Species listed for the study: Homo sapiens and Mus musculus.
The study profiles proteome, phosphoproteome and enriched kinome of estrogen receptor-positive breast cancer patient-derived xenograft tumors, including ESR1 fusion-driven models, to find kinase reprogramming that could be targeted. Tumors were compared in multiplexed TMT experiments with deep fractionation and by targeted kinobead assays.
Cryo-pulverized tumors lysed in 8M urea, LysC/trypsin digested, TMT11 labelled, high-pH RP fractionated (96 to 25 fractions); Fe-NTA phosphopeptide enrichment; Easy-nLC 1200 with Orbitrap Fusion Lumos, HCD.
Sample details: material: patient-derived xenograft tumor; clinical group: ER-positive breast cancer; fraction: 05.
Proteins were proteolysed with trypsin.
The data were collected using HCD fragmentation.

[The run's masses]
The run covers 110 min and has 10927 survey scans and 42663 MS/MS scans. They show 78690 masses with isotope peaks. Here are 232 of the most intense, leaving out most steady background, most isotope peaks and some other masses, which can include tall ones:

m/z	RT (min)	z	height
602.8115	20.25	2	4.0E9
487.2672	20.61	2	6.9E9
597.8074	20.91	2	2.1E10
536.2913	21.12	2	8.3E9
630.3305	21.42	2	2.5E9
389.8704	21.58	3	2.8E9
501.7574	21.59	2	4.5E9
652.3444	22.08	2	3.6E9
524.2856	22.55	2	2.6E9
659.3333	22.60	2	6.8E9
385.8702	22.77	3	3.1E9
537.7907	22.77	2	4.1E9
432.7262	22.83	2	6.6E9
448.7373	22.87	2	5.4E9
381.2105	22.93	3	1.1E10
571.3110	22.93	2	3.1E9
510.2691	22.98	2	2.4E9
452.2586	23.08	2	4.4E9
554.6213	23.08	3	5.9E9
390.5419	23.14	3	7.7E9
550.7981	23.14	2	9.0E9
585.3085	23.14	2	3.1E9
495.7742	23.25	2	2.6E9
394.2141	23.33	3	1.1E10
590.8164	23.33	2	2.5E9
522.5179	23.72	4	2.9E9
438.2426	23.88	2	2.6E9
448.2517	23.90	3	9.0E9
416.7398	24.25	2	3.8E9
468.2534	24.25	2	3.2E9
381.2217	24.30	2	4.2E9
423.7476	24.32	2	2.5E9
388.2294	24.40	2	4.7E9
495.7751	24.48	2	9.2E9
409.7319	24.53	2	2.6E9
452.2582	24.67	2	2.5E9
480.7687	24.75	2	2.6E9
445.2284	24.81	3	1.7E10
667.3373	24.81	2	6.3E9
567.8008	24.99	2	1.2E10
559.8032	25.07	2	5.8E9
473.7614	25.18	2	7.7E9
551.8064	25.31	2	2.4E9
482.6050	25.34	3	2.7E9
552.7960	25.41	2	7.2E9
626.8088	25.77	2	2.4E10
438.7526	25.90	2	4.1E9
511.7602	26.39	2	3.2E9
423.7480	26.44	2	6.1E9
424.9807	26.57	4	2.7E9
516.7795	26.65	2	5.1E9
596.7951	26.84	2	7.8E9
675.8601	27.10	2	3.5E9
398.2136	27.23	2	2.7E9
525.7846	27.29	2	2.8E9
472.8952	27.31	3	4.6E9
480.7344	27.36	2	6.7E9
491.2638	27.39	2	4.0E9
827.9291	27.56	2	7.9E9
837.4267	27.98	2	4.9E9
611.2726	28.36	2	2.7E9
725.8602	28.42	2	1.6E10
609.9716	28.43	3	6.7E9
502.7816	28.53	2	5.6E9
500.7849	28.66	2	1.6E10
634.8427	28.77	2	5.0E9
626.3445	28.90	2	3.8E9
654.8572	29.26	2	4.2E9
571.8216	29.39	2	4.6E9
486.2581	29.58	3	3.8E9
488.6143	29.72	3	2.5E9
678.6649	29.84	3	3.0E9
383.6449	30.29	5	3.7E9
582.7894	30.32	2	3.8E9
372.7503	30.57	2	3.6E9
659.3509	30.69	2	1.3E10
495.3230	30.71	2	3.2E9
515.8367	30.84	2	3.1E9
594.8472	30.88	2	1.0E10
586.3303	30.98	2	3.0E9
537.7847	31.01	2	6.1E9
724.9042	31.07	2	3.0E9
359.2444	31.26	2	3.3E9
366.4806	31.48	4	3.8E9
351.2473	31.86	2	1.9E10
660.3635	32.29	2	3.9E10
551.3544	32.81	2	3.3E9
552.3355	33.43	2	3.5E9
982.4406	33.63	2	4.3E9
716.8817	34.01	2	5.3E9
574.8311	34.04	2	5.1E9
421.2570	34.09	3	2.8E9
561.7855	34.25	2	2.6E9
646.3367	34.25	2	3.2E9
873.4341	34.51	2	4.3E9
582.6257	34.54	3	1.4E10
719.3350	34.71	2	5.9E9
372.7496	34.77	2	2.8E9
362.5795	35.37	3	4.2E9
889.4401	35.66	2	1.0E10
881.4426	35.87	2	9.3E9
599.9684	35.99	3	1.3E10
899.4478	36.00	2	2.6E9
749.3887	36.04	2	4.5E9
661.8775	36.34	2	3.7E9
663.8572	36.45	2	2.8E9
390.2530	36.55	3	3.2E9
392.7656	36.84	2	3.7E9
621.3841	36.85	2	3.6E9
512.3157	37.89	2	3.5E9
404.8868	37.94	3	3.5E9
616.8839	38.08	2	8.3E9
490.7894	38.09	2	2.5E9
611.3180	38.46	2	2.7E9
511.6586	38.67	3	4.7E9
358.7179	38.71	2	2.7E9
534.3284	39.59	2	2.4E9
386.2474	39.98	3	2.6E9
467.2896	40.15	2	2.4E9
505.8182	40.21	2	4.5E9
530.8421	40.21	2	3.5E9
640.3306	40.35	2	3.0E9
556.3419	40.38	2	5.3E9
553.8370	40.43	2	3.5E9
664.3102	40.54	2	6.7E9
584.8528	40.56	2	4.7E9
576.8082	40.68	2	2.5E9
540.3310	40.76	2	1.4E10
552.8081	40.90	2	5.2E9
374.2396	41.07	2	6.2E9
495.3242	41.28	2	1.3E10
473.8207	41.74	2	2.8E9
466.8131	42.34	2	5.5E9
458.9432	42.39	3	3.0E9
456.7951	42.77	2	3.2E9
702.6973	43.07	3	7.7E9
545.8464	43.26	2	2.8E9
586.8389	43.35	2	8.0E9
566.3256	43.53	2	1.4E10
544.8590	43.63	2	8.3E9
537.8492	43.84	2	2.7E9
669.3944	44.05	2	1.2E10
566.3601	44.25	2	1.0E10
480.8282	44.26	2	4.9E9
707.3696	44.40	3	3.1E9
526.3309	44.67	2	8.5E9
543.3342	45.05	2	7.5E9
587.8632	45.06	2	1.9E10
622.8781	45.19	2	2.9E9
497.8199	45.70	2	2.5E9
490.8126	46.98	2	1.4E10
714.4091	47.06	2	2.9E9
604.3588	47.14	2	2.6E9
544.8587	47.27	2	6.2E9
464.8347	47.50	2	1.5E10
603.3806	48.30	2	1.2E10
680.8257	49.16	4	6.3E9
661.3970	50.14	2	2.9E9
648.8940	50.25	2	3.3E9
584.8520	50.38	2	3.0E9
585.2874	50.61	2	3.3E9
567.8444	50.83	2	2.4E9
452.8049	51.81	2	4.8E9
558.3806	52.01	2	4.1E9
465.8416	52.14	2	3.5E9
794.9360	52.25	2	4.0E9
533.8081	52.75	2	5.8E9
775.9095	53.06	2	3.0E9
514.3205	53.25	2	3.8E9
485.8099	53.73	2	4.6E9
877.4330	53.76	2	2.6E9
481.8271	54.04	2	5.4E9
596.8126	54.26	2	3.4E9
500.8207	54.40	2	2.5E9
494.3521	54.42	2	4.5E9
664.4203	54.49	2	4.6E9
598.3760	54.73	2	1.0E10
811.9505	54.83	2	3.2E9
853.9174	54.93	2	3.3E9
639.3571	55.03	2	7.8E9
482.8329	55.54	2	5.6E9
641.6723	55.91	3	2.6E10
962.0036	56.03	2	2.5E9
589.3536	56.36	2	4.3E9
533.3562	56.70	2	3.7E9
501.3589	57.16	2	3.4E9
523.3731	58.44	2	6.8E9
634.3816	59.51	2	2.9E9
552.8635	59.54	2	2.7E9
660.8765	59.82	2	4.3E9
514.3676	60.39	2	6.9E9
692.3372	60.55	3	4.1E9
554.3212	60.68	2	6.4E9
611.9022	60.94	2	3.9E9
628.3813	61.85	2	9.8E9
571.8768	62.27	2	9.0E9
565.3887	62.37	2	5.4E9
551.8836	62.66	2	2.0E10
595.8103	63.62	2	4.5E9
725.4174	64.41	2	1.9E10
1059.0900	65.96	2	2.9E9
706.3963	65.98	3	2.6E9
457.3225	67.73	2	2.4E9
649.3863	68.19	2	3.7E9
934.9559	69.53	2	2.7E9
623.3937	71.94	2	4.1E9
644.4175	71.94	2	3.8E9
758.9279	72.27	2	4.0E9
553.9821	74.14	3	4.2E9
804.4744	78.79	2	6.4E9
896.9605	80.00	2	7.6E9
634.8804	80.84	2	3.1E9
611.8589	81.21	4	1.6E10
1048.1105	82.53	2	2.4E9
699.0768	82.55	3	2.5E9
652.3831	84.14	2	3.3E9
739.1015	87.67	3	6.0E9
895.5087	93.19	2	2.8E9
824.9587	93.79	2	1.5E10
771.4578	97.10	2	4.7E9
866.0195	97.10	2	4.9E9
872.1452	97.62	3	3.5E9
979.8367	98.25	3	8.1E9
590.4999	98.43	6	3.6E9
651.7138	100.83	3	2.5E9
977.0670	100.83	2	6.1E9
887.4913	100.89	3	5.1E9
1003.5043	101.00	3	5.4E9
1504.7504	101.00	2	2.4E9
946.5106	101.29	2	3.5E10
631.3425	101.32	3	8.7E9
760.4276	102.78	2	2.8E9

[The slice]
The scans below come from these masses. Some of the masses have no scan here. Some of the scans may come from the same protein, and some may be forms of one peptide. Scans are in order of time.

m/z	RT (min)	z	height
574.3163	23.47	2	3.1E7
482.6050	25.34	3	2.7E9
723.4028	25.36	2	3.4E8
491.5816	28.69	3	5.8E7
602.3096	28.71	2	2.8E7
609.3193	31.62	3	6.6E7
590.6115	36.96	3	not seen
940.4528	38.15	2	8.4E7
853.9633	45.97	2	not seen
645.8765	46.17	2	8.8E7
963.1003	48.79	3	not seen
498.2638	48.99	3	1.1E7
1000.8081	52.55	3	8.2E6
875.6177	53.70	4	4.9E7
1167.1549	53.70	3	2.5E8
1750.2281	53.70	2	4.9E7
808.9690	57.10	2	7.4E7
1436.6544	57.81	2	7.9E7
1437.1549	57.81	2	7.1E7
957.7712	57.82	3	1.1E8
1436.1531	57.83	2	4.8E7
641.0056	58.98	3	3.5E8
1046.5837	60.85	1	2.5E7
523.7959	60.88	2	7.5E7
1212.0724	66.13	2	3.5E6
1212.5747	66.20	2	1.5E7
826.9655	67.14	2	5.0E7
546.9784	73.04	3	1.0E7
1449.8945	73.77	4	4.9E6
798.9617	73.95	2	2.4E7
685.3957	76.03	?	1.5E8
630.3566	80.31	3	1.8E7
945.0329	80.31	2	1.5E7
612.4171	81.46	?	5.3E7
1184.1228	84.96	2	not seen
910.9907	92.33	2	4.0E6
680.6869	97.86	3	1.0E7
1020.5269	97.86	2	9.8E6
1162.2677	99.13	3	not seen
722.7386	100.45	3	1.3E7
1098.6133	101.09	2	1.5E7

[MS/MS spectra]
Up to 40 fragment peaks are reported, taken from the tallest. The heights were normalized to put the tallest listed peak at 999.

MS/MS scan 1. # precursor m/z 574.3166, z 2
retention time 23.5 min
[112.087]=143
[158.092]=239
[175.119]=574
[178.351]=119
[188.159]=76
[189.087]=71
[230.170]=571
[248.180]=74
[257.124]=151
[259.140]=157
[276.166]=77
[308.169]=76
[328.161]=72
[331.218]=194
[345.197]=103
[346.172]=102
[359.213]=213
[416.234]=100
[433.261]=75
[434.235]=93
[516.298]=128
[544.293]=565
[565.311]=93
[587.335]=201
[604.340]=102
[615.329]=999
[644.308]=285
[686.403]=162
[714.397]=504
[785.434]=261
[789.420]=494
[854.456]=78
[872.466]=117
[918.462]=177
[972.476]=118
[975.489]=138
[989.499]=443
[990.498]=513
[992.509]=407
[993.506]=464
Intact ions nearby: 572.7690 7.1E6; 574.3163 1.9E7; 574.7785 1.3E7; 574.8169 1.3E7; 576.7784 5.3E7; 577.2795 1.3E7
Assignment: [TMT6plex]-EGQAVASTR (99%)
Source protein: EVI5-like protein (EVI5L, Q96CN4)
Labelled peaks: b4 at 615.329; y1 at 175.119; cleaved tag at 230.170; b3 at 544.293; b5 at 714.397; y8 at 789.420; b6 at 785.434; y1-17 at 158.092; b1 at 359.213; a4 at 587.335; a1 at 331.218; a5 at 686.403; y2-17 at 259.140; int(GQA) at 257.124; immonium R-17 at 112.087; a3 at 516.298; b7 at 872.466; y3-17 at 346.172; y6 at 604.340; b2 at 416.234; p-18^2 at 565.311; y4 at 434.235; b7-18 at 854.456; y2 at 276.166; int(ST) at 189.087

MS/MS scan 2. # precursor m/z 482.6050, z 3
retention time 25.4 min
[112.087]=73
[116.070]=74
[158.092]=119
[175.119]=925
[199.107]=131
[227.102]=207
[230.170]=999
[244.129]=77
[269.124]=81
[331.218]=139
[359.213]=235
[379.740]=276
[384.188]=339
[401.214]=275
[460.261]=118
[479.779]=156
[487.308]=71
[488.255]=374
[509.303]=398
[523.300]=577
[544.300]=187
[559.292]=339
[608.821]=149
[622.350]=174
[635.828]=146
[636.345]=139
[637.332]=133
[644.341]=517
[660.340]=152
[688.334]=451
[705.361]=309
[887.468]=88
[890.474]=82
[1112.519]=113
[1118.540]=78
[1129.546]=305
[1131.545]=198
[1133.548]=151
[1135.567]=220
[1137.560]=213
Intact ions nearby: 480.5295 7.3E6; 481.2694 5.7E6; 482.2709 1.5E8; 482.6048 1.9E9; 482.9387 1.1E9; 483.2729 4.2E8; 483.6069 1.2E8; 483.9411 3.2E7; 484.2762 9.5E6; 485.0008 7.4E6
Assignment: [TMT6plex]-EEAEK[TMT6plex]PER (99%)
Source protein: Glucosidase 2 subunit beta (PRKCSH, P14314)
Labelled peaks: cleaved tag at 230.170; y1 at 175.119; b5^2 at 523.300; b4 at 688.334; b2 at 488.255; y3-17 at 384.188; b3 at 559.292; y4^2 at 379.740; y3 at 401.214; b1 at 359.213; int(PE) at 227.102; y7^2 at 544.300; y6^2 at 479.779; a4 at 660.340; a1 at 331.218; b7^2 at 636.345; int(PE-28) at 199.107; y1-17 at 158.092; a2 at 460.261; immonium R-17 at 112.087; int(EK[TMT6plex]) at 487.308

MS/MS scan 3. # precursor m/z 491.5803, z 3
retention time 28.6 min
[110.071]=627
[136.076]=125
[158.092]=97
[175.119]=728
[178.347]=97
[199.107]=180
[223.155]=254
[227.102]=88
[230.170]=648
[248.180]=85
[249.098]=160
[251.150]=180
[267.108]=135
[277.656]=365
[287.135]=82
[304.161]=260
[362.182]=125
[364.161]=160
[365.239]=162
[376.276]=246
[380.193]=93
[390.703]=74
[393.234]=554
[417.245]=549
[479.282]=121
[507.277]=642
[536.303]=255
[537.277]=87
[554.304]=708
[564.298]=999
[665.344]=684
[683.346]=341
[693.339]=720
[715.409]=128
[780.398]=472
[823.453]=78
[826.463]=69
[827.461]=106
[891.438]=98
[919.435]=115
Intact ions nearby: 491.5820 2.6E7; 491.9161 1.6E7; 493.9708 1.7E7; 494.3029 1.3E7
Assignment: [TMT6plex]-YNGEPEHIER (99%)
Source protein: Delta(14)-sterol reductase LBR (LBR, Q14739)
Labelled peaks: b3 at 564.298; y1 at 175.119; b4 at 693.339; y4 at 554.304; a4 at 665.344; cleaved tag at 230.170; b2 at 507.277; immonium H at 110.071; b1 at 393.234; y3 at 417.245; y6 at 780.398; y4^2 at 277.656; y5 at 683.346; y2 at 304.161; a3 at 536.303; int(HI-28) at 223.155; int(HI) at 251.150; int(EP-28) at 199.107; a1 at 365.239; int(PEH) at 364.161; int(EH-18) at 249.098; int(EH) at 267.108; immonium Y at 136.076; int(EHI-18) at 362.182; a2 at 479.282; b6 at 919.435; y7-18 at 891.438; y1-17 at 158.092; int(EHI) at 380.193; int(EP) at 227.102; y4-17 at 537.277; y2-17 at 287.135; y6^2 at 390.703

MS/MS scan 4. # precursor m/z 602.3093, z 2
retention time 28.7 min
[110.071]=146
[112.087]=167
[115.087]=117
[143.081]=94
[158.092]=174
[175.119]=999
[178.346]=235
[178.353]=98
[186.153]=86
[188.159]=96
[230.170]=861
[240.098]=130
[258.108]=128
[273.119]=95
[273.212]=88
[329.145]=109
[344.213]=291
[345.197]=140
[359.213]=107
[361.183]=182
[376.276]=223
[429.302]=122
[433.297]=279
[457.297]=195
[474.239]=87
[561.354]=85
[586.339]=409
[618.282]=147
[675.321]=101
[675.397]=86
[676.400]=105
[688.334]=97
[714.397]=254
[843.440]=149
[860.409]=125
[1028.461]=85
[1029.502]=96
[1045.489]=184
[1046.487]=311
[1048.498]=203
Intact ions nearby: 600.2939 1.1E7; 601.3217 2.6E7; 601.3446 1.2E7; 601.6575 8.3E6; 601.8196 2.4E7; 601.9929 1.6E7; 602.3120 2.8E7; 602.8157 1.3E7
Assignment: [TMT6plex]-NLEQEADR (99%)
Source protein: Laminin subunit alpha-2 (Lama2, Q60675, Mus musculus)
Labelled peaks: y1 at 175.119; cleaved tag at 230.170; b3 at 586.339; b1 at 344.213; b4 at 714.397; b2 at 457.297; y3 at 361.183; y1-17 at 158.092; immonium R-17 at 112.087; b5 at 843.440; y5 at 618.282; int(EQ-18) at 240.098; int(EQ) at 258.108; y7 at 860.409; a2 at 429.302; int(QEA) at 329.145; b7 at 1029.502; y2-17 at 273.119

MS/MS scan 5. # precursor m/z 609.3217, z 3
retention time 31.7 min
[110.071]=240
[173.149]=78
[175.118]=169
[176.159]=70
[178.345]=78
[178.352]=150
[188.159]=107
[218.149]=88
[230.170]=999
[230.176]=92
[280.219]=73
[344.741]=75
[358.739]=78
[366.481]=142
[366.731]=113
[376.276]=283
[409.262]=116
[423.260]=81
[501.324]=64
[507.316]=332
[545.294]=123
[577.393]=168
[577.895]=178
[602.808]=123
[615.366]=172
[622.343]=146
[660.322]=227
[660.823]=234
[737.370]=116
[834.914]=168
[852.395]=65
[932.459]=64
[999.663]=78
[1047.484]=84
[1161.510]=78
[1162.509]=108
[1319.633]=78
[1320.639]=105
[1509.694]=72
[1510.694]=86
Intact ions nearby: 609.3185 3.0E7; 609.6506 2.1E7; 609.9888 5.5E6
Assignment: [TMT6plex]-K[TMT6plex]EEEDDDMK[TMT6plex] (99%)
Source protein: Charged multivesicular body protein 4b (CHMP4B, Q9H444)
Labelled peaks: cleaved tag at 230.170; y2 at 507.316; y1 at 376.276; b7^2 13C at 660.823; b7^2 at 660.322; y3 at 622.343; b5^2 at 545.294; b6^2 at 602.808; y4 at 737.370; b7 13C at 1320.639; b3^2 at 423.260; b2^2 at 358.739; b7 at 1319.633; y5 at 852.395

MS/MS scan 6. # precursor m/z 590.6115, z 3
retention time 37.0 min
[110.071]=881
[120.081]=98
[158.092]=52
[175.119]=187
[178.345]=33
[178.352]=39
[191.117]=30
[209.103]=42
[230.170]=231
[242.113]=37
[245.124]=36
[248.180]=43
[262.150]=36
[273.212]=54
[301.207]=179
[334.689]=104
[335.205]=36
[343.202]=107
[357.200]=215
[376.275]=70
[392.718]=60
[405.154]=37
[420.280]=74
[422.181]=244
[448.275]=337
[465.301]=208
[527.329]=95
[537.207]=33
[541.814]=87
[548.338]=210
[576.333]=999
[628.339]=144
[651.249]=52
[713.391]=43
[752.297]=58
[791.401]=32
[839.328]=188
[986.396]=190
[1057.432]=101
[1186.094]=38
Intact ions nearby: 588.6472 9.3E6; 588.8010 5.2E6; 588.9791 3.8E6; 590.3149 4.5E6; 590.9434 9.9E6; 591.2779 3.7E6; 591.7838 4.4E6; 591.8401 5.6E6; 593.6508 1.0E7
Assignment: [TMT6plex]-AFQHAFSTNDC[Carbamidomethyl]SR (99%)
Source protein: F-box/SPRY domain-containing protein 1 (FBXO45, P0C2W1)
Labelled peaks: b3 at 576.333; immonium H at 110.071; b2 at 448.275; y3 at 422.181; cleaved tag at 230.170; b4^2 at 357.200; a3 at 548.338; y8 at 986.396; y7 at 839.328; y1 at 175.119; b1 at 301.207; y9 at 1057.432; immonium F at 120.081; a2 at 420.280; b5^2 at 392.718; y6 at 752.297; a1 at 273.212; y5 at 651.249; y1-17 at 158.092; b4 at 713.391; int(HA) at 209.103; y3-17 at 405.154; y2 at 262.150; y2-17 at 245.124; y4 at 537.207

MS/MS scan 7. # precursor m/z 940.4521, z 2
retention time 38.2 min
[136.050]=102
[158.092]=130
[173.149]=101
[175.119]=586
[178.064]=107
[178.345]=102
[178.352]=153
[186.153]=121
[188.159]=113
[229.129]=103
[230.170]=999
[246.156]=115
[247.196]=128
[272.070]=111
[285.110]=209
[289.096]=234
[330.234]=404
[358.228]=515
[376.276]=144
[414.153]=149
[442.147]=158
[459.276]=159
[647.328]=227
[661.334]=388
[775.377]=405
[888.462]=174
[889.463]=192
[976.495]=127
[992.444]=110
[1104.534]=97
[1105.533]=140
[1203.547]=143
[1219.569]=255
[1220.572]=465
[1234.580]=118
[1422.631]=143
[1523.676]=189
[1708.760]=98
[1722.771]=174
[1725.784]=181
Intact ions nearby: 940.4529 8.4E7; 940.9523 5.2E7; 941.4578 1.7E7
Assignment: [TMT6plex]-QTSDNLSEEC[Carbamidomethyl]QLAR (99%)
Source protein: Aftiphilin (AFTPH, Q6ULP2)
Labelled peaks: cleaved tag at 230.170; y1 at 175.119; b1 at 358.228; b5 at 775.377; a1 at 330.234; b4 at 661.334; y10 at 1219.569; int(C[Carbamidomethyl]Q) at 289.096; y5 at 647.328; b6 13C at 889.463; b6 at 888.462; b2 at 459.276; y9 at 1105.533; y1-17 at 158.092; y2 at 246.156; y8 at 992.444; y2-17 at 229.129; b8 at 1104.534

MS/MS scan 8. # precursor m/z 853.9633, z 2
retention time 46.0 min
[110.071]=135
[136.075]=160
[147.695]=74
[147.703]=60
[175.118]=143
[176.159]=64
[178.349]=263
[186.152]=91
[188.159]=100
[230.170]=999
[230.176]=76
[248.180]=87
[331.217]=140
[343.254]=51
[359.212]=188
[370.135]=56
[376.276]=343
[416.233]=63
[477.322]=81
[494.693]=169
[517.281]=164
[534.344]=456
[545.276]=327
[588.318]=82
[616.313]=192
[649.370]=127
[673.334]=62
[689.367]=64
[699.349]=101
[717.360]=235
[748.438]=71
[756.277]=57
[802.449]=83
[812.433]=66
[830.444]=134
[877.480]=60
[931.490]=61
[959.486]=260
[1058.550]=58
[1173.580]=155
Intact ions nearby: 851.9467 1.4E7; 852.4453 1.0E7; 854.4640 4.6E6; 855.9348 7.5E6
Assignment: [TMT6plex]-EGEATLEVDGTK[TMT6plex] (99%)
Source protein: Growth arrest-specific protein 6 (Gas6, Q61592, Mus musculus)
Labelled peaks: cleaved tag at 230.170; y3 at 534.344; y1 at 376.276; b3 at 545.276; b7 at 959.486; b5 at 717.360; b4 at 616.313; b1 at 359.212; a3 at 517.281; b9 at 1173.580; a1 at 331.217; b6 at 830.444; y4 at 649.370; b5-18 at 699.349; a6 at 802.449; a4 at 588.318; y2 at 477.322; y5 at 748.438; b6-18 at 812.433; a5 at 689.367; b2 at 416.233; a7 at 931.490; y6 at 877.480; b8 at 1058.550

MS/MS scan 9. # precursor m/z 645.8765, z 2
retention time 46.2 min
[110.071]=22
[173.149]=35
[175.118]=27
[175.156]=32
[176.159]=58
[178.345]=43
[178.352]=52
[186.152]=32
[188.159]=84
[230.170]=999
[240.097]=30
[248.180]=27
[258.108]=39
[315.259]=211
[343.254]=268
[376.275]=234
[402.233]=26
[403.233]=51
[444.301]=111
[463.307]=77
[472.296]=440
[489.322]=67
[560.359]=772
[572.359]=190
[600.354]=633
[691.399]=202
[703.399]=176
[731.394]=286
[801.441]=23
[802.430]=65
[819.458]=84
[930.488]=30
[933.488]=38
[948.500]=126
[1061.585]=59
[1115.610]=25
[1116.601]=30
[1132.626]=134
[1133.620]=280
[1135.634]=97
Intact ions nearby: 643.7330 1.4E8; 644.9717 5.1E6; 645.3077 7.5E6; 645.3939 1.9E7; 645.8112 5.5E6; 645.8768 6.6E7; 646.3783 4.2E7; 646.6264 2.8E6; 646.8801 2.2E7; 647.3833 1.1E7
Assignment: [TMT6plex]-LEQMPSK[TMT6plex] (99%)
Source protein: Poly [ADP-ribose] polymerase 1 (PARP1, P09874)
Labelled peaks: cleaved tag at 230.170; y3 at 560.359; b3 at 600.354; b2 at 472.296; b4 at 731.394; b1 at 343.254; y1 at 376.275; a1 at 315.259; y4 at 691.399; a3 at 572.359; a4 at 703.399; y6 at 948.500; a2 at 444.301; y5 at 819.458; y2 at 463.307; y5-17 at 802.430; int(EQ) at 258.108; y6-18 at 930.488; int(EQ-18) at 240.097; y5-18 at 801.441

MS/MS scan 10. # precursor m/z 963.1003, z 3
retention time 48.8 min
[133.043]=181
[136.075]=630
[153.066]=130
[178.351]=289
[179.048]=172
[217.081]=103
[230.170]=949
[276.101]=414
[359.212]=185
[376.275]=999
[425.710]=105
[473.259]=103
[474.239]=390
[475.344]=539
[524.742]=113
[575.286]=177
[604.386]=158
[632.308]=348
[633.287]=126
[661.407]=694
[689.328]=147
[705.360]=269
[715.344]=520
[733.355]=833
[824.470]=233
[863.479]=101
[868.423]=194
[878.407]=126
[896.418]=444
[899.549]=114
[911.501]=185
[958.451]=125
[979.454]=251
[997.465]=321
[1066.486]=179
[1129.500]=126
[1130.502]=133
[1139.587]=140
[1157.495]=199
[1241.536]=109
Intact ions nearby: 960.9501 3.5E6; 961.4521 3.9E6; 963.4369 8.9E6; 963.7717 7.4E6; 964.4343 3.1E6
Assignment: [TMT6plex]-EDTGTYTC[Carbamidomethyl]M[Oxidation]VSEEGGNSYGEVK[TMT6plex] (99%)
Source protein: Junctional adhesion molecule A (F11R, Q9Y624)
Labelled peaks: y1 at 376.275; cleaved tag at 230.170; b5 at 733.355; y4 at 661.407; immonium Y at 136.075; y2 at 475.344; b5-18 at 715.344; b6 at 896.418; b2 at 474.239; b4 at 632.308; b7 at 997.465; a5 at 705.360; b7-18 at 979.454; y5 at 824.470; b8 at 1157.495; a6 at 868.423; y6 at 911.501; b1 at 359.212; immonium C(cam) at 133.043; b3 at 575.286; y3 at 604.386; y9 at 1139.587; a8 13C at 1130.502; a8 at 1129.500; b6-18 at 878.407; int(DT) at 217.081

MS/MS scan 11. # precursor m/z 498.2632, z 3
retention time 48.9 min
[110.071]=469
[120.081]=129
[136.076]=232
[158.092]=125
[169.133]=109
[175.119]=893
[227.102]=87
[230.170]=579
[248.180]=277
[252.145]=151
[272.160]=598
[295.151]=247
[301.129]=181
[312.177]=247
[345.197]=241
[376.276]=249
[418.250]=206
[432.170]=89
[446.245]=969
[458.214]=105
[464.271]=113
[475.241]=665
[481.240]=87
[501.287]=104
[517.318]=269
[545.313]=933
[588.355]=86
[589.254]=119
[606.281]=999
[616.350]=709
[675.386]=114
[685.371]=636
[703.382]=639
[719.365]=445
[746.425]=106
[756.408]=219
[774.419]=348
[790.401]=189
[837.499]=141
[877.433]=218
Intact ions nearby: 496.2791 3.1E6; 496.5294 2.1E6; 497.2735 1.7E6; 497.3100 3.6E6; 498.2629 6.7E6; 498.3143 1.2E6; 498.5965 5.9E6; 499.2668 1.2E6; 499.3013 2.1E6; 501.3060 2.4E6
Assignment: [TMT6plex]-DTVASALMYHR (99%)
Source protein: Kelch-like protein 22 (KLHL22, Q53GT1)
Labelled peaks: y4 at 606.281; b2 at 446.245; b3 at 545.313; y1 at 175.119; b4 at 616.350; y3 at 475.241; b5 at 703.382; b5-18 at 685.371; int(TVA) at 272.160; cleaved tag at 230.170; immonium H at 110.071; y5 at 719.365; b6 at 774.419; a3 at 517.318; y2 at 312.177; y2-17 at 295.151; b1 at 345.197; immonium Y at 136.076; b6-18 at 756.408; y7 at 877.433; a2 at 418.250; y6 at 790.401; int(YH) at 301.129; y1-17 at 158.092; y4-17 at 589.254; a5 at 675.386; a6 at 746.425; y3-17 at 458.214; int(MYH) at 432.170; a4 at 588.355

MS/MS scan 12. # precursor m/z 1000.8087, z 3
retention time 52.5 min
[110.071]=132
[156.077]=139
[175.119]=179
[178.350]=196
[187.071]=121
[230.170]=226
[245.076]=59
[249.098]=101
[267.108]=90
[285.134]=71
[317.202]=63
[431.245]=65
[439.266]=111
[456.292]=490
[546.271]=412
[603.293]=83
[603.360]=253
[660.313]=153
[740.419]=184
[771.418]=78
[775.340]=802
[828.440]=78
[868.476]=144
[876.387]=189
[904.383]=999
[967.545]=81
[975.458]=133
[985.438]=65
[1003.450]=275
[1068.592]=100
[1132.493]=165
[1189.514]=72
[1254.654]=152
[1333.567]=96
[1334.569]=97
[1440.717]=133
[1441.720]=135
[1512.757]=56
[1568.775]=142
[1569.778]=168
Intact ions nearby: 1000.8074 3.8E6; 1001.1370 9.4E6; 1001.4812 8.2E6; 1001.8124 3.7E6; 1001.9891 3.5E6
Assignment: [TMT6plex]-SGGDGGDEVEGSGVGAGEGETVQHFPLAR (99%)
Source protein: Zinc finger and BTB domain-containing protein 10 (ZBTB10, Q96DT7)
Labelled peaks: b8 at 904.383; b7 at 775.340; y4 at 456.292; b4 at 546.271; b9 at 1003.450; y5 at 603.360; cleaved tag at 230.170; a8 at 876.387; y6 at 740.419; y1 at 175.119; y15 13C at 1569.778; b10 at 1132.493; b6 at 660.313; y11 at 1254.654; y7 at 868.476; y15 at 1568.775; y13 13C at 1441.720; a9 at 975.458; y13 at 1440.717; immonium H at 110.071; int(EG) at 187.071; y4-17 at 439.266; y9 at 1068.592; b13 13C at 1334.569; b13 at 1333.567; b5 at 603.293; y8 at 967.545; b11 at 1189.514; int(HF) at 285.134; b9-18 at 985.438; b3 at 431.245; b1 at 317.202; int(DE) at 245.076

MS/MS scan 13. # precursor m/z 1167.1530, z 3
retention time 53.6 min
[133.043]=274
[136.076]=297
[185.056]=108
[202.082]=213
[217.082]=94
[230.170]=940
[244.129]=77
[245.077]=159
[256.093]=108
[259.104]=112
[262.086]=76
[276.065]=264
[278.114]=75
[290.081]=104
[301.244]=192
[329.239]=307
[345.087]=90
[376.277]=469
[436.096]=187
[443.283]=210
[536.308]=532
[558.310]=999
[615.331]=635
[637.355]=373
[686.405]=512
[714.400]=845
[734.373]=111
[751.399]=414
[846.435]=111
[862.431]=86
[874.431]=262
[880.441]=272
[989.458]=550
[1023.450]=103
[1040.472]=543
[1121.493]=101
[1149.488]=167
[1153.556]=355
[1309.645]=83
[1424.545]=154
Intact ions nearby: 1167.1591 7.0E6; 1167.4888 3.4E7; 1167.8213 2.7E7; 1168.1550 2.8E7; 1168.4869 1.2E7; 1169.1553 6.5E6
Assignment: [TMT6plex]-VNDGVC[Carbamidomethyl]DC[Carbamidomethyl]C[Carbamidomethyl]DGTDEYNSGVIC[Carbamidomethyl]ENTC[Carbamidomethyl]K[TMT6plex] (99%)
Source protein: Glucosidase 2 subunit beta (PRKCSH, P14314)
Labelled peaks: b3 at 558.310; cleaved tag at 230.170; b5 at 714.400; b4 at 615.331; b7 at 989.458; y6 at 1040.472; y2 at 536.308; a5 at 686.405; y1 at 376.277; y4 at 751.399; y3 at 637.355; y7 at 1153.556; b1 at 329.239; immonium Y at 136.076; immonium C(cam) at 133.043; y5 at 880.441; int(C[Carbamidomethyl]D) at 276.065; b6 at 874.431; int(NS) at 202.082; b2 at 443.283; a1 at 301.244; int(C[Carbamidomethyl]DC[Carbamidomethyl]) at 436.096; b8 at 1149.488; int(DE) at 245.077; b10 at 1424.545; int(NSG) at 259.104; a6 at 846.435; y4-17 at 734.373; int(C[Carbamidomethyl]E) at 290.081; y6-17 at 1023.450; a8 at 1121.493; int(TD) at 217.082; y5-18 at 862.431; y9 at 1309.645; int(SGV) at 244.129; int(TC[Carbamidomethyl]) at 262.086; int(YN) at 278.114

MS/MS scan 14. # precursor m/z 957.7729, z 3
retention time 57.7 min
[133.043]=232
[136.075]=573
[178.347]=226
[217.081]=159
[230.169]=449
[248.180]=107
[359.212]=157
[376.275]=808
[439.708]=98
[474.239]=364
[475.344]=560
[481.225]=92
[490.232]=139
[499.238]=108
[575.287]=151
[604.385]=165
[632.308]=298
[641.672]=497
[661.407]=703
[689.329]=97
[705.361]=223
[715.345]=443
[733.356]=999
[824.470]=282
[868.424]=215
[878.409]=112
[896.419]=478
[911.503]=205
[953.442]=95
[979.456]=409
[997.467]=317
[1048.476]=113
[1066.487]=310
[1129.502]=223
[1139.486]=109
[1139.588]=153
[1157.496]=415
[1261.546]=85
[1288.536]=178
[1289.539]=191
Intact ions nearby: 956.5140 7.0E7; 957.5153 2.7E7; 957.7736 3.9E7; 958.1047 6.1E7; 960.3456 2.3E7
Against scan 10, this peptide measures about 15.98 Da lighter. Shared peaks include that scan's b8, y1, y2, y3, y4, y5, y6 and y9.
Assignment: [TMT6plex]-EDTGTYTC[Carbamidomethyl]MVSEEGGNSYGEVK[TMT6plex] (99%)
Source protein: Junctional adhesion molecule A (F11R, Q9Y624)
Labelled peaks: b5 at 733.356; y1 at 376.275; y4 at 661.407; immonium Y at 136.075; y2 at 475.344; b6 at 896.419; cleaved tag at 230.169; b5-18 at 715.345; b8 at 1157.496; b7-18 at 979.456; b2 at 474.239; b7 at 997.467; b4 at 632.308; y5 at 824.470; immonium C(cam) at 133.043; a8 at 1129.502; a5 at 705.361; a6 at 868.424; y6 at 911.503; b9 13C at 1289.539; b9 at 1288.536; y3 at 604.385; int(DT) at 217.081; b1 at 359.212; y9 at 1139.588; b3 at 575.287; b6-18 at 878.409; b8-18 at 1139.486

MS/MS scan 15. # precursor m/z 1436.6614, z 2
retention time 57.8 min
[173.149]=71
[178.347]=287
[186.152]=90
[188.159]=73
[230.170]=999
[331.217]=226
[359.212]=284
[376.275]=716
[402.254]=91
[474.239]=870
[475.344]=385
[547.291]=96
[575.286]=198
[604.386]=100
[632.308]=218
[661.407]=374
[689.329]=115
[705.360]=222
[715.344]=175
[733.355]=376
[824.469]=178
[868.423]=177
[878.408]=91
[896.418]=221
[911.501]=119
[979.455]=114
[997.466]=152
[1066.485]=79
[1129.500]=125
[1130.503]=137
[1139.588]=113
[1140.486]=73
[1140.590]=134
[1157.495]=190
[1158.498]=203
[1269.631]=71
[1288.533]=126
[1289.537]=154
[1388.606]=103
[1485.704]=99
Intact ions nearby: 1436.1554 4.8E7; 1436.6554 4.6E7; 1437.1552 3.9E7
Assignment: [TMT6plex]-EDTGTYTC[Carbamidomethyl]MVSEEGGNSYGEVK[TMT6plex] selected as M+1 (85%) or [TMT6plex]-EDTGTYTC[Carbamidomethyl]MVSEEGGN[Deamidated]SYGEVK[TMT6plex] (15%)
The extra dalton could be deamidation or an isotope peak.
Source protein: Junctional adhesion molecule A (F11R, Q9Y624)
Labelled peaks for the first candidate: cleaved tag at 230.170; b2 at 474.239; y1 at 376.275; y2 at 475.344; b5 at 733.355; y4 at 661.407; b1 at 359.212; a1 at 331.217; a5 at 705.360; b6 at 896.418; b4 at 632.308; b8 13C at 1158.498; b3 at 575.286; b8 at 1157.495; y5 at 824.469; a6 at 868.423; b5-18 at 715.344; b9 13C at 1289.537; b7 at 997.466; a8 13C at 1130.503; y9 13C at 1140.590; b9 at 1288.533; a8 at 1129.500; y6 at 911.501; b7-18 at 979.455; y9 at 1139.588; y3 at 604.386; a3 at 547.291; b6-18 at 878.408

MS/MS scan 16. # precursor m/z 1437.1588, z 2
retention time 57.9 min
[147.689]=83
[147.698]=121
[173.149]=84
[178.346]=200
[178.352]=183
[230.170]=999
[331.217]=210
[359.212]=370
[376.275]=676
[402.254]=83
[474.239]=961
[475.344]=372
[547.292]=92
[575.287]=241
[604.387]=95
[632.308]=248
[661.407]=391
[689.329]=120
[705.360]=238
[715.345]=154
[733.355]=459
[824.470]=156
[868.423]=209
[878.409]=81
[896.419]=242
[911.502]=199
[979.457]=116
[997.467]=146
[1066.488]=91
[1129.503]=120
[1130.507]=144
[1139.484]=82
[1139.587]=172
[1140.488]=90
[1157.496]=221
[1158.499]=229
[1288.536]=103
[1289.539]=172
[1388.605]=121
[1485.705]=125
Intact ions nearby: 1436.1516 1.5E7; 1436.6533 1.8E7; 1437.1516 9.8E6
Assignment: [TMT6plex]-EDTGTYTC[Carbamidomethyl]MVSEEGGNSYGEVK[TMT6plex] selected as M+2 (99%)
Source protein: Junctional adhesion molecule A (F11R, Q9Y624)
Labelled peaks: cleaved tag at 230.170; b2 at 474.239; y1 at 376.275; b5 at 733.355; y4 at 661.407; y2 at 475.344; b1 at 359.212; b4 at 632.308; b6 at 896.419; b3 at 575.287; a5 at 705.360; b8 13C at 1158.499; b8 at 1157.496; a1 at 331.217; a6 at 868.423; y6 at 911.502; y9 at 1139.587; b9 13C at 1289.539; y5 at 824.470; b5-18 at 715.345; b7 at 997.467; a8 13C at 1130.507; a8 at 1129.503; b7-18 at 979.457; b9 at 1288.536; y3 at 604.387; a3 at 547.292; b8-18 13C at 1140.488; b8-18 at 1139.484; b6-18 at 878.409

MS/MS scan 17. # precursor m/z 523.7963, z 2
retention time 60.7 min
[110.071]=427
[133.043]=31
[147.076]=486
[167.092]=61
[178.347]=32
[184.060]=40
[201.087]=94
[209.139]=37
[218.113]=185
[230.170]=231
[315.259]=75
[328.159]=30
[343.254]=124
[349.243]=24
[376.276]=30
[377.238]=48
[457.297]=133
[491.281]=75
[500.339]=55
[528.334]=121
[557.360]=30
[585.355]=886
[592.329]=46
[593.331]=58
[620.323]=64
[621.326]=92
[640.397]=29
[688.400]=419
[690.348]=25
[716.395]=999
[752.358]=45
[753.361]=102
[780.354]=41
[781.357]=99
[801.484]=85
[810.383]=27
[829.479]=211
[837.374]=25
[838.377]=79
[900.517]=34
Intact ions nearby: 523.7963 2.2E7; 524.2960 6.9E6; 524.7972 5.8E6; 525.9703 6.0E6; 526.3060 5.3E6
Assignment: [TMT6plex]-INAGMLAQ (99%)
Source protein: Replication protein A 14 kDa subunit (RPA3, P35244)
Labelled peaks: b5 at 716.395; b4 at 585.355; y1 at 147.076; a5 at 688.400; cleaved tag at 230.170; b6 at 829.479; y2 at 218.113; b2 at 457.297; b1 at 343.254; b3 at 528.334; y2-17 at 201.087; a6 at 801.484; a1 at 315.259; a3 at 500.339; b7 at 900.517; a4 at 557.360

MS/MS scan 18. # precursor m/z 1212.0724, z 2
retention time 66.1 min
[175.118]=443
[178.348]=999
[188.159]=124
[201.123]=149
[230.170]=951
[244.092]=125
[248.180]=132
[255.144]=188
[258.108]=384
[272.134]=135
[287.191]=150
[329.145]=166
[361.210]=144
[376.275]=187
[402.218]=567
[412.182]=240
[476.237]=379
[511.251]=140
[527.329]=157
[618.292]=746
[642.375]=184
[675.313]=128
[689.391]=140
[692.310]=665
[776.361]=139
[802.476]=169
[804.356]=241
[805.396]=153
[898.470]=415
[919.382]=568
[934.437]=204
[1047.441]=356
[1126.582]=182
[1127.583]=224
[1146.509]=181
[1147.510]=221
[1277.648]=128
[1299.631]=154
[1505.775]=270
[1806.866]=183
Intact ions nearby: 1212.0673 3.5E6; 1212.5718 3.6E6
Assignment: [TMT6plex]-GDTDGEDQVC[Carbamidomethyl]VSEISIVTNR (90%)
Source protein: Aftiphilin (AFTPH, Q6ULP2)
Labelled peaks: cleaved tag at 230.170; b4 at 618.292; b7 at 919.382; b2 at 402.218; y1 at 175.118; b8 at 1047.441; b6 at 804.356; b9 13C at 1147.510; b9 at 1146.509; y7 at 802.476; b1 at 287.191; y6 at 689.391; a6 at 776.361; y2-17 at 272.134; y11 at 1277.648; b5 at 675.313

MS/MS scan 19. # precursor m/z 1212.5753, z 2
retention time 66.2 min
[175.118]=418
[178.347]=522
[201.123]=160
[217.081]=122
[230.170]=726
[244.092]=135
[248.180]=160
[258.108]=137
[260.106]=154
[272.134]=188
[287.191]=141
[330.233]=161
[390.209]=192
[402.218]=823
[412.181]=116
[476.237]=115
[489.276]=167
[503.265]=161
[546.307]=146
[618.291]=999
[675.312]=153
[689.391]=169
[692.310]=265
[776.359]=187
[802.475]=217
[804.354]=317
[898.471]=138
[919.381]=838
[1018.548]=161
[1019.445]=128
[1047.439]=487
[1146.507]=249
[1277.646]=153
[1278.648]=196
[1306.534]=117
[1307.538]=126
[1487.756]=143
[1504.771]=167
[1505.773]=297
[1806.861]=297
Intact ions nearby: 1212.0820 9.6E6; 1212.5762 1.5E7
Assignment: [TMT6plex]-GDTDGEDQVC[Carbamidomethyl]VSEISIVTNR selected as M+1 (99%)
Source protein: Aftiphilin (AFTPH, Q6ULP2)
Labelled peaks: b4 at 618.291; b7 at 919.381; b2 at 402.218; cleaved tag at 230.170; b8 at 1047.439; y1 at 175.118; b6 at 804.354; y13 13C at 1505.773; b9 at 1146.507; y7 at 802.475; y11 13C at 1278.648; y3 at 390.209; y2-17 at 272.134; a6 at 776.359; y6 at 689.391; y4 at 489.276; y13 at 1504.771; y9 at 1018.548; b3 at 503.265; int(IS) at 201.123; int(VC[Carbamidomethyl]) at 260.106; b5 at 675.312; y11 at 1277.646; y13-17 at 1487.756; b1 at 287.191; int(DQ) at 244.092; a8 at 1019.445; b10 13C at 1307.538; int(DT) at 217.081; b10 at 1306.534

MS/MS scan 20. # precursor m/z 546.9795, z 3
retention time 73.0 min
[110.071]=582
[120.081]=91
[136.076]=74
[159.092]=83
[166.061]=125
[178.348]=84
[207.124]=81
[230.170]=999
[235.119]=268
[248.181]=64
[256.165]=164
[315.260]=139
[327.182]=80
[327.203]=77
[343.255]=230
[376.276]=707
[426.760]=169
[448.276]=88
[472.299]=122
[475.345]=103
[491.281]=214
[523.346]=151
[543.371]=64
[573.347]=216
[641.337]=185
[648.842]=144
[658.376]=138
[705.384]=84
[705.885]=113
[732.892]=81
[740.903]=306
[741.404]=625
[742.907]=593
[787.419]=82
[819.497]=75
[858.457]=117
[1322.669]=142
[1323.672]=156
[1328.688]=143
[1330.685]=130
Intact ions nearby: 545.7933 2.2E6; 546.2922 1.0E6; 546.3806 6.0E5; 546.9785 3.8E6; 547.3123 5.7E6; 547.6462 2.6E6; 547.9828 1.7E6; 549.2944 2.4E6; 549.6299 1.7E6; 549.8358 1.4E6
Assignment: no reliable match

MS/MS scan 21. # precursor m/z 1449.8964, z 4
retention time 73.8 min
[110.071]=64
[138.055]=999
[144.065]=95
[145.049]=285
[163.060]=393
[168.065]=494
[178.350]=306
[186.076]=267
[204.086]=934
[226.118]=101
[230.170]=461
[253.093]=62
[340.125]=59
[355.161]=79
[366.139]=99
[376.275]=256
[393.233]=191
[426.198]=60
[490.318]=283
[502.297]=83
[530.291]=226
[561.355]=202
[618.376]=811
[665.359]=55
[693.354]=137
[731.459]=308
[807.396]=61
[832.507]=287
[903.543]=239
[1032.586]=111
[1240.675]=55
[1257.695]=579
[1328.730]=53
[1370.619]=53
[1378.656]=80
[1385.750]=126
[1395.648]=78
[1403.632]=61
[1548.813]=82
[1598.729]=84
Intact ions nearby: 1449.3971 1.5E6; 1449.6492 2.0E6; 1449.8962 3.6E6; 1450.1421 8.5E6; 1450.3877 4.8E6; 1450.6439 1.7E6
Assignment: no reliable match

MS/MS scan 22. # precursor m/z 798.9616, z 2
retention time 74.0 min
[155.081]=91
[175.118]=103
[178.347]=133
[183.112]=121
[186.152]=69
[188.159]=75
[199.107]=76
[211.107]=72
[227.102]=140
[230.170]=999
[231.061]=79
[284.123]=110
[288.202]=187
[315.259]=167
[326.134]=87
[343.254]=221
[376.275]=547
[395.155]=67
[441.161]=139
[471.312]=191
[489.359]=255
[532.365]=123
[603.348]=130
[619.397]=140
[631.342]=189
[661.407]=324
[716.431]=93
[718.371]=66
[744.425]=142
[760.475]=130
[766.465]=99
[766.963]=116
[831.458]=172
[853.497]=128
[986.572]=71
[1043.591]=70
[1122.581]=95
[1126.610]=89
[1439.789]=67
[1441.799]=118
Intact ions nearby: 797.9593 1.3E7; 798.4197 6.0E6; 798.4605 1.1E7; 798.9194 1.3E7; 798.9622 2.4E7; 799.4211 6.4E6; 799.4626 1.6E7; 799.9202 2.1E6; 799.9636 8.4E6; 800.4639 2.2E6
Assignment: [TMT6plex]-LQC[Carbamidomethyl]LSFSGVK[TMT6plex] (99%)
Source protein: Intraflagellar transport protein 122 homolog (IFT122, Q9HBG6)
Labelled peaks: cleaved tag at 230.170; y1 at 376.275; b1 at 343.254; b2 at 471.312; b3 at 631.342; b5 at 831.458; a1 at 315.259; b4 at 744.425; y4 at 619.397; a3 at 603.348; y6 at 853.497; y3 at 532.365; y5 at 766.465; b8 at 1122.581; a4 at 716.431; y8 at 1126.610

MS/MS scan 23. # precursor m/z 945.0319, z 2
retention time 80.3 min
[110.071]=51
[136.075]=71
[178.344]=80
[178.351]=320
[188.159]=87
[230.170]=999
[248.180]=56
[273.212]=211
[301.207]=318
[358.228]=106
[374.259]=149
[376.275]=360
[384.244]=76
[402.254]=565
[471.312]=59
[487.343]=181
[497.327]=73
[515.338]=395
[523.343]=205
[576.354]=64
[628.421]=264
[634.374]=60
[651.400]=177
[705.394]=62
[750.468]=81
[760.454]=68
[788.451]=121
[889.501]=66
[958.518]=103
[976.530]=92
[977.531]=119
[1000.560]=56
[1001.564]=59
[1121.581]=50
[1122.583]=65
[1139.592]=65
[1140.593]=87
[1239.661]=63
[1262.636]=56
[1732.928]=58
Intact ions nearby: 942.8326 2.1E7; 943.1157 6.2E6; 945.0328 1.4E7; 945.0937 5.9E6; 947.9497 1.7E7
Assignment: [TMT6plex]-ATILC[Carbamidomethyl]TSYVQFK[TMT6plex] (99%)
Source protein: Replication protein A 14 kDa subunit (RPA3, P35244)
Labelled peaks: cleaved tag at 230.170; b2 at 402.254; b3 at 515.338; y1 at 376.275; b1 at 301.207; b4 at 628.421; a1 at 273.212; y2 at 523.343; a3 at 487.343; y3 at 651.400; a2 at 374.259; b5 at 788.451; b7-18 at 958.518; b7 at 976.530; b8 13C at 1140.593; y4 at 750.468; b2-18 at 384.244; b3-18 at 497.327; immonium Y at 136.075; a5 at 760.454; b6 at 889.501; b8 at 1139.592; b8-18 13C at 1122.583; y3-17 at 634.374; y6 13C at 1001.564; y6 at 1000.560; b8-18 at 1121.581

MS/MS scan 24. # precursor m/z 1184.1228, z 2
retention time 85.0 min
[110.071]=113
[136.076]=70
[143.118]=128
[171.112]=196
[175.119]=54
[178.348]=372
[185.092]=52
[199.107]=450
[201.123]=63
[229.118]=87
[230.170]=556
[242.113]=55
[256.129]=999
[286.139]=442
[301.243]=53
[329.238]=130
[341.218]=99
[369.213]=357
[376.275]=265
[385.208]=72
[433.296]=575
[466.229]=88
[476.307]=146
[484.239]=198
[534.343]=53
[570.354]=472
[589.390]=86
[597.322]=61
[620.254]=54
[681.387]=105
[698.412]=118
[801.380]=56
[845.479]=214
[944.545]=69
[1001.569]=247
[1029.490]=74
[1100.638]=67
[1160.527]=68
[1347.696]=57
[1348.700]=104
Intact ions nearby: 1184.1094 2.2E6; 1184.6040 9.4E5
Assignment: [TMT6plex]-VFIWNNMGSQGIQETGK[TMT6plex] (90%)
Source protein: Zinc finger and BTB domain-containing protein 10 (ZBTB10, Q96DT7)
Labelled peaks: y2 at 433.296; cleaved tag at 230.170; y1 at 376.275; b2 at 476.307; b1 at 329.238; b3 at 589.390; a1 at 301.243; y3 at 534.343

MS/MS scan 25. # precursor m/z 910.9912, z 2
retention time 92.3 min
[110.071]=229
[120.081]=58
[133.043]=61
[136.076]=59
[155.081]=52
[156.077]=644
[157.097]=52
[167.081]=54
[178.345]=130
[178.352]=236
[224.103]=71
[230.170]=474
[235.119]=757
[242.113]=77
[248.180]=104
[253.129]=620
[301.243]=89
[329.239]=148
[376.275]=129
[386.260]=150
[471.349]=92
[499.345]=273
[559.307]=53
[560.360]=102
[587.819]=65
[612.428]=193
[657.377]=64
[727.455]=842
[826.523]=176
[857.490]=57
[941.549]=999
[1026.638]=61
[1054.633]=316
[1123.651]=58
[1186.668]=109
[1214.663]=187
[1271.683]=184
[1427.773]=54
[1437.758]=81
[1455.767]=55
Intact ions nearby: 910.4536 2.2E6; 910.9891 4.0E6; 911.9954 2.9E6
Assignment: [TMT6plex]-VGILDVDLC[Carbamidomethyl]GPSIPH (99%)
Source protein: Cytosolic Fe-S cluster assembly factor NUBP2 (Nubp2, Q9R061, Mus musculus)
Labelled peaks: b7 at 941.549; b5 at 727.455; y2-18 at 235.119; y1 at 156.077; y2 at 253.129; cleaved tag at 230.170; b8 at 1054.633; b3 at 499.345; immonium H at 110.071; b4 at 612.428; b9 at 1214.663; b10 at 1271.683; b6 at 826.523; b2 at 386.260; b1 at 329.239; a9 at 1186.668; a3 at 471.349; a1 at 301.243; b12-18 at 1437.758; int(GPS) at 242.113; int(GPS-18) at 224.103; immonium C(cam) at 133.043; a8 at 1026.638; b12 at 1455.767; a12 at 1427.773; int(GP) at 155.081

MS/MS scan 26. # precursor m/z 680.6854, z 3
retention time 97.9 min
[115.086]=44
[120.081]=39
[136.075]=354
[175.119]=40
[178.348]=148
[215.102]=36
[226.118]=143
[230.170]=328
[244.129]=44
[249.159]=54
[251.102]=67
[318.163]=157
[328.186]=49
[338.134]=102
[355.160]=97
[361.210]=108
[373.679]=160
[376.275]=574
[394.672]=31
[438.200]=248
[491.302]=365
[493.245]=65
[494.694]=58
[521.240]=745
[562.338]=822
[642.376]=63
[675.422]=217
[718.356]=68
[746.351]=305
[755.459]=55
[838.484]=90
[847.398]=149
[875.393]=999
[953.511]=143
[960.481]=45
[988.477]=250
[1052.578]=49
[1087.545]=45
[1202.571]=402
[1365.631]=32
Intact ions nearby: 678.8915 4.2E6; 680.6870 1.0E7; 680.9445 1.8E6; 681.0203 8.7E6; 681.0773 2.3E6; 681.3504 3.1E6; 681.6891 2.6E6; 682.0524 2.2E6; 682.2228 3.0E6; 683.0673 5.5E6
Assignment: [TMT6plex]-MC[Carbamidomethyl]PQEIVDYIADK[TMT6plex] (99%)
Source protein: Acyl carrier protein, mitochondrial (NDUFAB1, O14561)
Labelled peaks: b5 at 875.393; y3 at 562.338; b2 at 521.240; y1 at 376.275; b8 at 1202.571; y2 at 491.302; immonium Y at 136.075; cleaved tag at 230.170; b4 at 746.351; b6 at 988.477; y4 at 675.422; a5 at 847.398; int(PQ) at 226.118; y6 at 953.511; b1 at 361.210; int(PQE) at 355.160; y5 at 838.484; a4 at 718.356; a2 at 493.245; y7 at 1052.578; int(IVD) at 328.186; b7 at 1087.545; a6 at 960.481; int(VD) at 215.102; b9 at 1365.631

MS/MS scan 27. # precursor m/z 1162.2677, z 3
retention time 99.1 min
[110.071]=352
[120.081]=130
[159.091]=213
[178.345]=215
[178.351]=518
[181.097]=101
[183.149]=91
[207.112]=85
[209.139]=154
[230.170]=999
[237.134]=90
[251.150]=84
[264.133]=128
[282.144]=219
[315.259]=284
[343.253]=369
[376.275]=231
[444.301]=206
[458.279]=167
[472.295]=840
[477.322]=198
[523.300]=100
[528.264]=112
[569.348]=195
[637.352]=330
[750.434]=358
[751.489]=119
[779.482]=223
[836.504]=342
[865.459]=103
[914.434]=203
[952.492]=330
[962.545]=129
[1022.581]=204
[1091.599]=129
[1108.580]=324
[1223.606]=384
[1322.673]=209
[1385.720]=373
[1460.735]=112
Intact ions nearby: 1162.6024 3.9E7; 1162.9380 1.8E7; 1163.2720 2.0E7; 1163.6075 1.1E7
Assignment: [TMT6plex]-IEPPLGWSFEPTTVELHVDGVSDIC[Carbamidomethyl]TK[TMT6plex] (99%)
Source protein: BOS complex subunit NOMO1 (NOMO1, Q15155) (or a close relative)
Labelled peaks: cleaved tag at 230.170; b2 at 472.295; y9 at 1223.606; b10 at 1385.720; b1 at 343.253; y4 at 750.434; immonium H at 110.071; b6 at 836.504; y3 at 637.352; y6 at 952.492; y8 at 1108.580; a1 at 315.259; y1 at 376.275; b5 at 779.482; immonium W at 159.091; y10 at 1322.673; a2 at 444.301; b7 at 1022.581; y2 at 477.322; b3 at 569.348; int(HV-28) at 209.139; immonium F at 120.081; b8-18 at 1091.599; a5 at 751.489; int(PTTVE) at 528.264; y5 at 865.459; int(HV) at 237.134; int(LH) at 251.150

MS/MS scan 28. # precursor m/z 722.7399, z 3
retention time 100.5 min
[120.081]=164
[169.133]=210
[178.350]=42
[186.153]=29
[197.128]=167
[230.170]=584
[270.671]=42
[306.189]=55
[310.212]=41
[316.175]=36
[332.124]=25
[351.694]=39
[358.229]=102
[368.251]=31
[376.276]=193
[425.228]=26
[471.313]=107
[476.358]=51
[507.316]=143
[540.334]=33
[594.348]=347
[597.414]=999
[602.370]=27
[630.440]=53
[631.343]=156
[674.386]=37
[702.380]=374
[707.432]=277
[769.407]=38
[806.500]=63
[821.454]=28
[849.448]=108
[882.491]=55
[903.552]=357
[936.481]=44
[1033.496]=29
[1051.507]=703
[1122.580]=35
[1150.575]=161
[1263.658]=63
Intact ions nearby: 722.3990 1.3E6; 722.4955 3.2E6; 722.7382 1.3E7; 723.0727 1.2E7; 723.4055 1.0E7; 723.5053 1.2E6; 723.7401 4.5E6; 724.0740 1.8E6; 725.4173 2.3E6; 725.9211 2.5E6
Assignment: [TMT6plex]-QIC[Carbamidomethyl]AFSDVLPVLSMK[TMT6plex] (99%)
Source protein: Protein AAR2 homolog (AAR2, Q9Y312)
Labelled peaks: b7 at 1051.507; cleaved tag at 230.170; b4 at 702.380; y6 at 903.552; y3 at 594.348; y4 at 707.432; int(PV-28) at 169.133; y1 at 376.276; int(PV) at 197.128; immonium F at 120.081; b8 at 1150.575; b3 at 631.343; y2 at 507.316; b5 at 849.448; b2 at 471.313; b1 at 358.229; y5 at 806.500; b9 at 1263.658; b6 at 936.481; int(VLP) at 310.212; a4 at 674.386; a8 at 1122.580; b7-18 at 1033.496; a5 at 821.454

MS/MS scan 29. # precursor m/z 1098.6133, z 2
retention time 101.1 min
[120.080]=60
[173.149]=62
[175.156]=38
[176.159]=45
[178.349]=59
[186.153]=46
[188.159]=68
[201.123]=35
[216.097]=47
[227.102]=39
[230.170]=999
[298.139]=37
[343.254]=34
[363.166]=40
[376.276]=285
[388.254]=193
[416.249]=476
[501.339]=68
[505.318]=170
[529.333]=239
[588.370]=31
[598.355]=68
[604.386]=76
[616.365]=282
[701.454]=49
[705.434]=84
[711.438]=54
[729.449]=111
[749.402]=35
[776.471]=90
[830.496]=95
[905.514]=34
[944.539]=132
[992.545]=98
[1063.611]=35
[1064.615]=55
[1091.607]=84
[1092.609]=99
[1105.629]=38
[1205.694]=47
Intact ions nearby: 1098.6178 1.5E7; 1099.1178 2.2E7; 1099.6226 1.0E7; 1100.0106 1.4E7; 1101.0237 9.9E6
Assignment: [TMT6plex]-WISLTNFISEATVEK[TMT6plex] (99%)
Source protein: Protein AAR2 homolog (AAR2, Q9Y312)
Labelled peaks: cleaved tag at 230.170; b1 at 416.249; y1 at 376.276; b3 at 616.365; b2 at 529.333; a1 at 388.254; y2 at 505.318; b6 at 944.539; b4 at 729.449; b7 13C at 1092.609; y7 at 992.545; b5 at 830.496; y5 at 776.471; b7 at 1091.607; y4 at 705.434; y3 at 604.386; a2 at 501.339; b3-18 at 598.355; immonium F at 120.080; b4-18 at 711.438; a4 at 701.454; int(TN) at 216.097; int(TNF) at 363.166; y8 at 1105.629; a7 at 1063.611; int(IS) at 201.123; y6 at 905.514; a3 at 588.370

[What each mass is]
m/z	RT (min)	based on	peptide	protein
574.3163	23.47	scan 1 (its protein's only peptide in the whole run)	[TMT6plex]-EGQAVASTR	EVI5L (rests on one peptide)
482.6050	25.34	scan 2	[TMT6plex]-EEAEK[TMT6plex]PER	PRKCSH
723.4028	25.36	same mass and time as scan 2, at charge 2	[TMT6plex]-EEAEK[TMT6plex]PER	PRKCSH
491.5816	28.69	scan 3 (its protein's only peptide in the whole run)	[TMT6plex]-YNGEPEHIER	LBR (rests on one peptide)
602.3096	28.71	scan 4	[TMT6plex]-NLEQEADR	Lama2
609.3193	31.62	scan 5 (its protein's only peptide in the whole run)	[TMT6plex]-K[TMT6plex]EEEDDDMK[TMT6plex]	CHMP4B (rests on one peptide)
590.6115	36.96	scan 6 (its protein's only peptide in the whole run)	[TMT6plex]-AFQHAFSTNDC[Carbamidomethyl]SR	FBXO45 (rests on one peptide)
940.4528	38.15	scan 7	[TMT6plex]-QTSDNLSEEC[Carbamidomethyl]QLAR	AFTPH
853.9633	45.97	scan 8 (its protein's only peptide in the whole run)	[TMT6plex]-EGEATLEVDGTK[TMT6plex]	Gas6 (rests on one peptide)
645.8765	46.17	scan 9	[TMT6plex]-LEQMPSK[TMT6plex]	PARP1
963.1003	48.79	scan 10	[TMT6plex]-EDTGTYTC[Carbamidomethyl]M[Oxidation]VSEEGGNSYGEVK[TMT6plex]	F11R
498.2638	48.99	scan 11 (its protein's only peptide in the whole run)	[TMT6plex]-DTVASALMYHR	KLHL22 (rests on one peptide)
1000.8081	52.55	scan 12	[TMT6plex]-SGGDGGDEVEGSGVGAGEGETVQHFPLAR	ZBTB10
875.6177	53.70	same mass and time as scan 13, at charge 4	[TMT6plex]-VNDGVC[Carbamidomethyl]DC[Carbamidomethyl]C[Carbamidomethyl]DGTDEYNSGVIC[Carbamidomethyl]ENTC[Carbamidomethyl]K[TMT6plex]	PRKCSH
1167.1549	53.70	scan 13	[TMT6plex]-VNDGVC[Carbamidomethyl]DC[Carbamidomethyl]C[Carbamidomethyl]DGTDEYNSGVIC[Carbamidomethyl]ENTC[Carbamidomethyl]K[TMT6plex]	PRKCSH
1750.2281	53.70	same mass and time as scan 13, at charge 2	[TMT6plex]-VNDGVC[Carbamidomethyl]DC[Carbamidomethyl]C[Carbamidomethyl]DGTDEYNSGVIC[Carbamidomethyl]ENTC[Carbamidomethyl]K[TMT6plex]	PRKCSH
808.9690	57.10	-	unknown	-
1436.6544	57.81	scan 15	[TMT6plex]-EDTGTYTC[Carbamidomethyl]MVSEEGGNSYGEVK[TMT6plex] selected as M+1	F11R
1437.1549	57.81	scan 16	[TMT6plex]-EDTGTYTC[Carbamidomethyl]MVSEEGGNSYGEVK[TMT6plex] selected as M+2	F11R
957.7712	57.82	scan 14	[TMT6plex]-EDTGTYTC[Carbamidomethyl]MVSEEGGNSYGEVK[TMT6plex]	F11R
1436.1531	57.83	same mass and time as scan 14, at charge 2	[TMT6plex]-EDTGTYTC[Carbamidomethyl]MVSEEGGNSYGEVK[TMT6plex]	F11R
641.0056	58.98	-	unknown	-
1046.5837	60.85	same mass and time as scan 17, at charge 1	[TMT6plex]-INAGMLAQ	RPA3
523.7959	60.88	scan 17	[TMT6plex]-INAGMLAQ	RPA3
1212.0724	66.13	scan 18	[TMT6plex]-GDTDGEDQVC[Carbamidomethyl]VSEISIVTNR	AFTPH
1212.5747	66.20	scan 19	[TMT6plex]-GDTDGEDQVC[Carbamidomethyl]VSEISIVTNR selected as M+1	AFTPH
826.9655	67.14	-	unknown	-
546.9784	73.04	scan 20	unknown	-
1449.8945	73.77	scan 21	unknown	-
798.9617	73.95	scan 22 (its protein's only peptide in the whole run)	[TMT6plex]-LQC[Carbamidomethyl]LSFSGVK[TMT6plex]	IFT122 (rests on one peptide)
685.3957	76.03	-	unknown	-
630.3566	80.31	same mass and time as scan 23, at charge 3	[TMT6plex]-ATILC[Carbamidomethyl]TSYVQFK[TMT6plex]	RPA3
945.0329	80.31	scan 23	[TMT6plex]-ATILC[Carbamidomethyl]TSYVQFK[TMT6plex]	RPA3
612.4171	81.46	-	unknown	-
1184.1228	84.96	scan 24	[TMT6plex]-VFIWNNMGSQGIQETGK[TMT6plex]	ZBTB10
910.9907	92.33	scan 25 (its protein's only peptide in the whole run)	[TMT6plex]-VGILDVDLC[Carbamidomethyl]GPSIPH	Nubp2 (rests on one peptide)
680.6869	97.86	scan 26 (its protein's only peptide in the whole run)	[TMT6plex]-MC[Carbamidomethyl]PQEIVDYIADK[TMT6plex]	NDUFAB1 (rests on one peptide)
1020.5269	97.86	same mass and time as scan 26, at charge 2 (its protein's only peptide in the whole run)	[TMT6plex]-MC[Carbamidomethyl]PQEIVDYIADK[TMT6plex]	NDUFAB1 (rests on one peptide)
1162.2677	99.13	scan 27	[TMT6plex]-IEPPLGWSFEPTTVELHVDGVSDIC[Carbamidomethyl]TK[TMT6plex]	NOMO1 (or a close relative)
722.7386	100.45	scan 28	[TMT6plex]-QIC[Carbamidomethyl]AFSDVLPVLSMK[TMT6plex]	AAR2
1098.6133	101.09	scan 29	[TMT6plex]-WISLTNFISEATVEK[TMT6plex]	AAR2

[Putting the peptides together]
- Scans 2 and 13: 2 peptides of Glucosidase 2 subunit beta (PRKCSH, P14314). These scans cover residues 92-117 and 181-188 of its 528 residues.
- Scans 7, 18 and 19: 2 peptides of Aftiphilin (AFTPH, Q6ULP2). These scans cover residues 289-308 and 502-515 of its 936 residues.
- Scans 12 and 24: 2 peptides of Zinc finger and BTB domain-containing protein 10 (ZBTB10, Q96DT7). These scans cover residues 210-238 and 557-573 of its 871 residues.
- Scans 17 and 23: 2 peptides of Replication protein A 14 kDa subunit (RPA3, P35244). These scans cover residues 12-19 and 77-88 of its 121 residues.
- Scans 28 and 29: 2 peptides of Protein AAR2 homolog (AAR2, Q9Y312). These scans cover residues 133-147 and 154-168 of its 384 residues.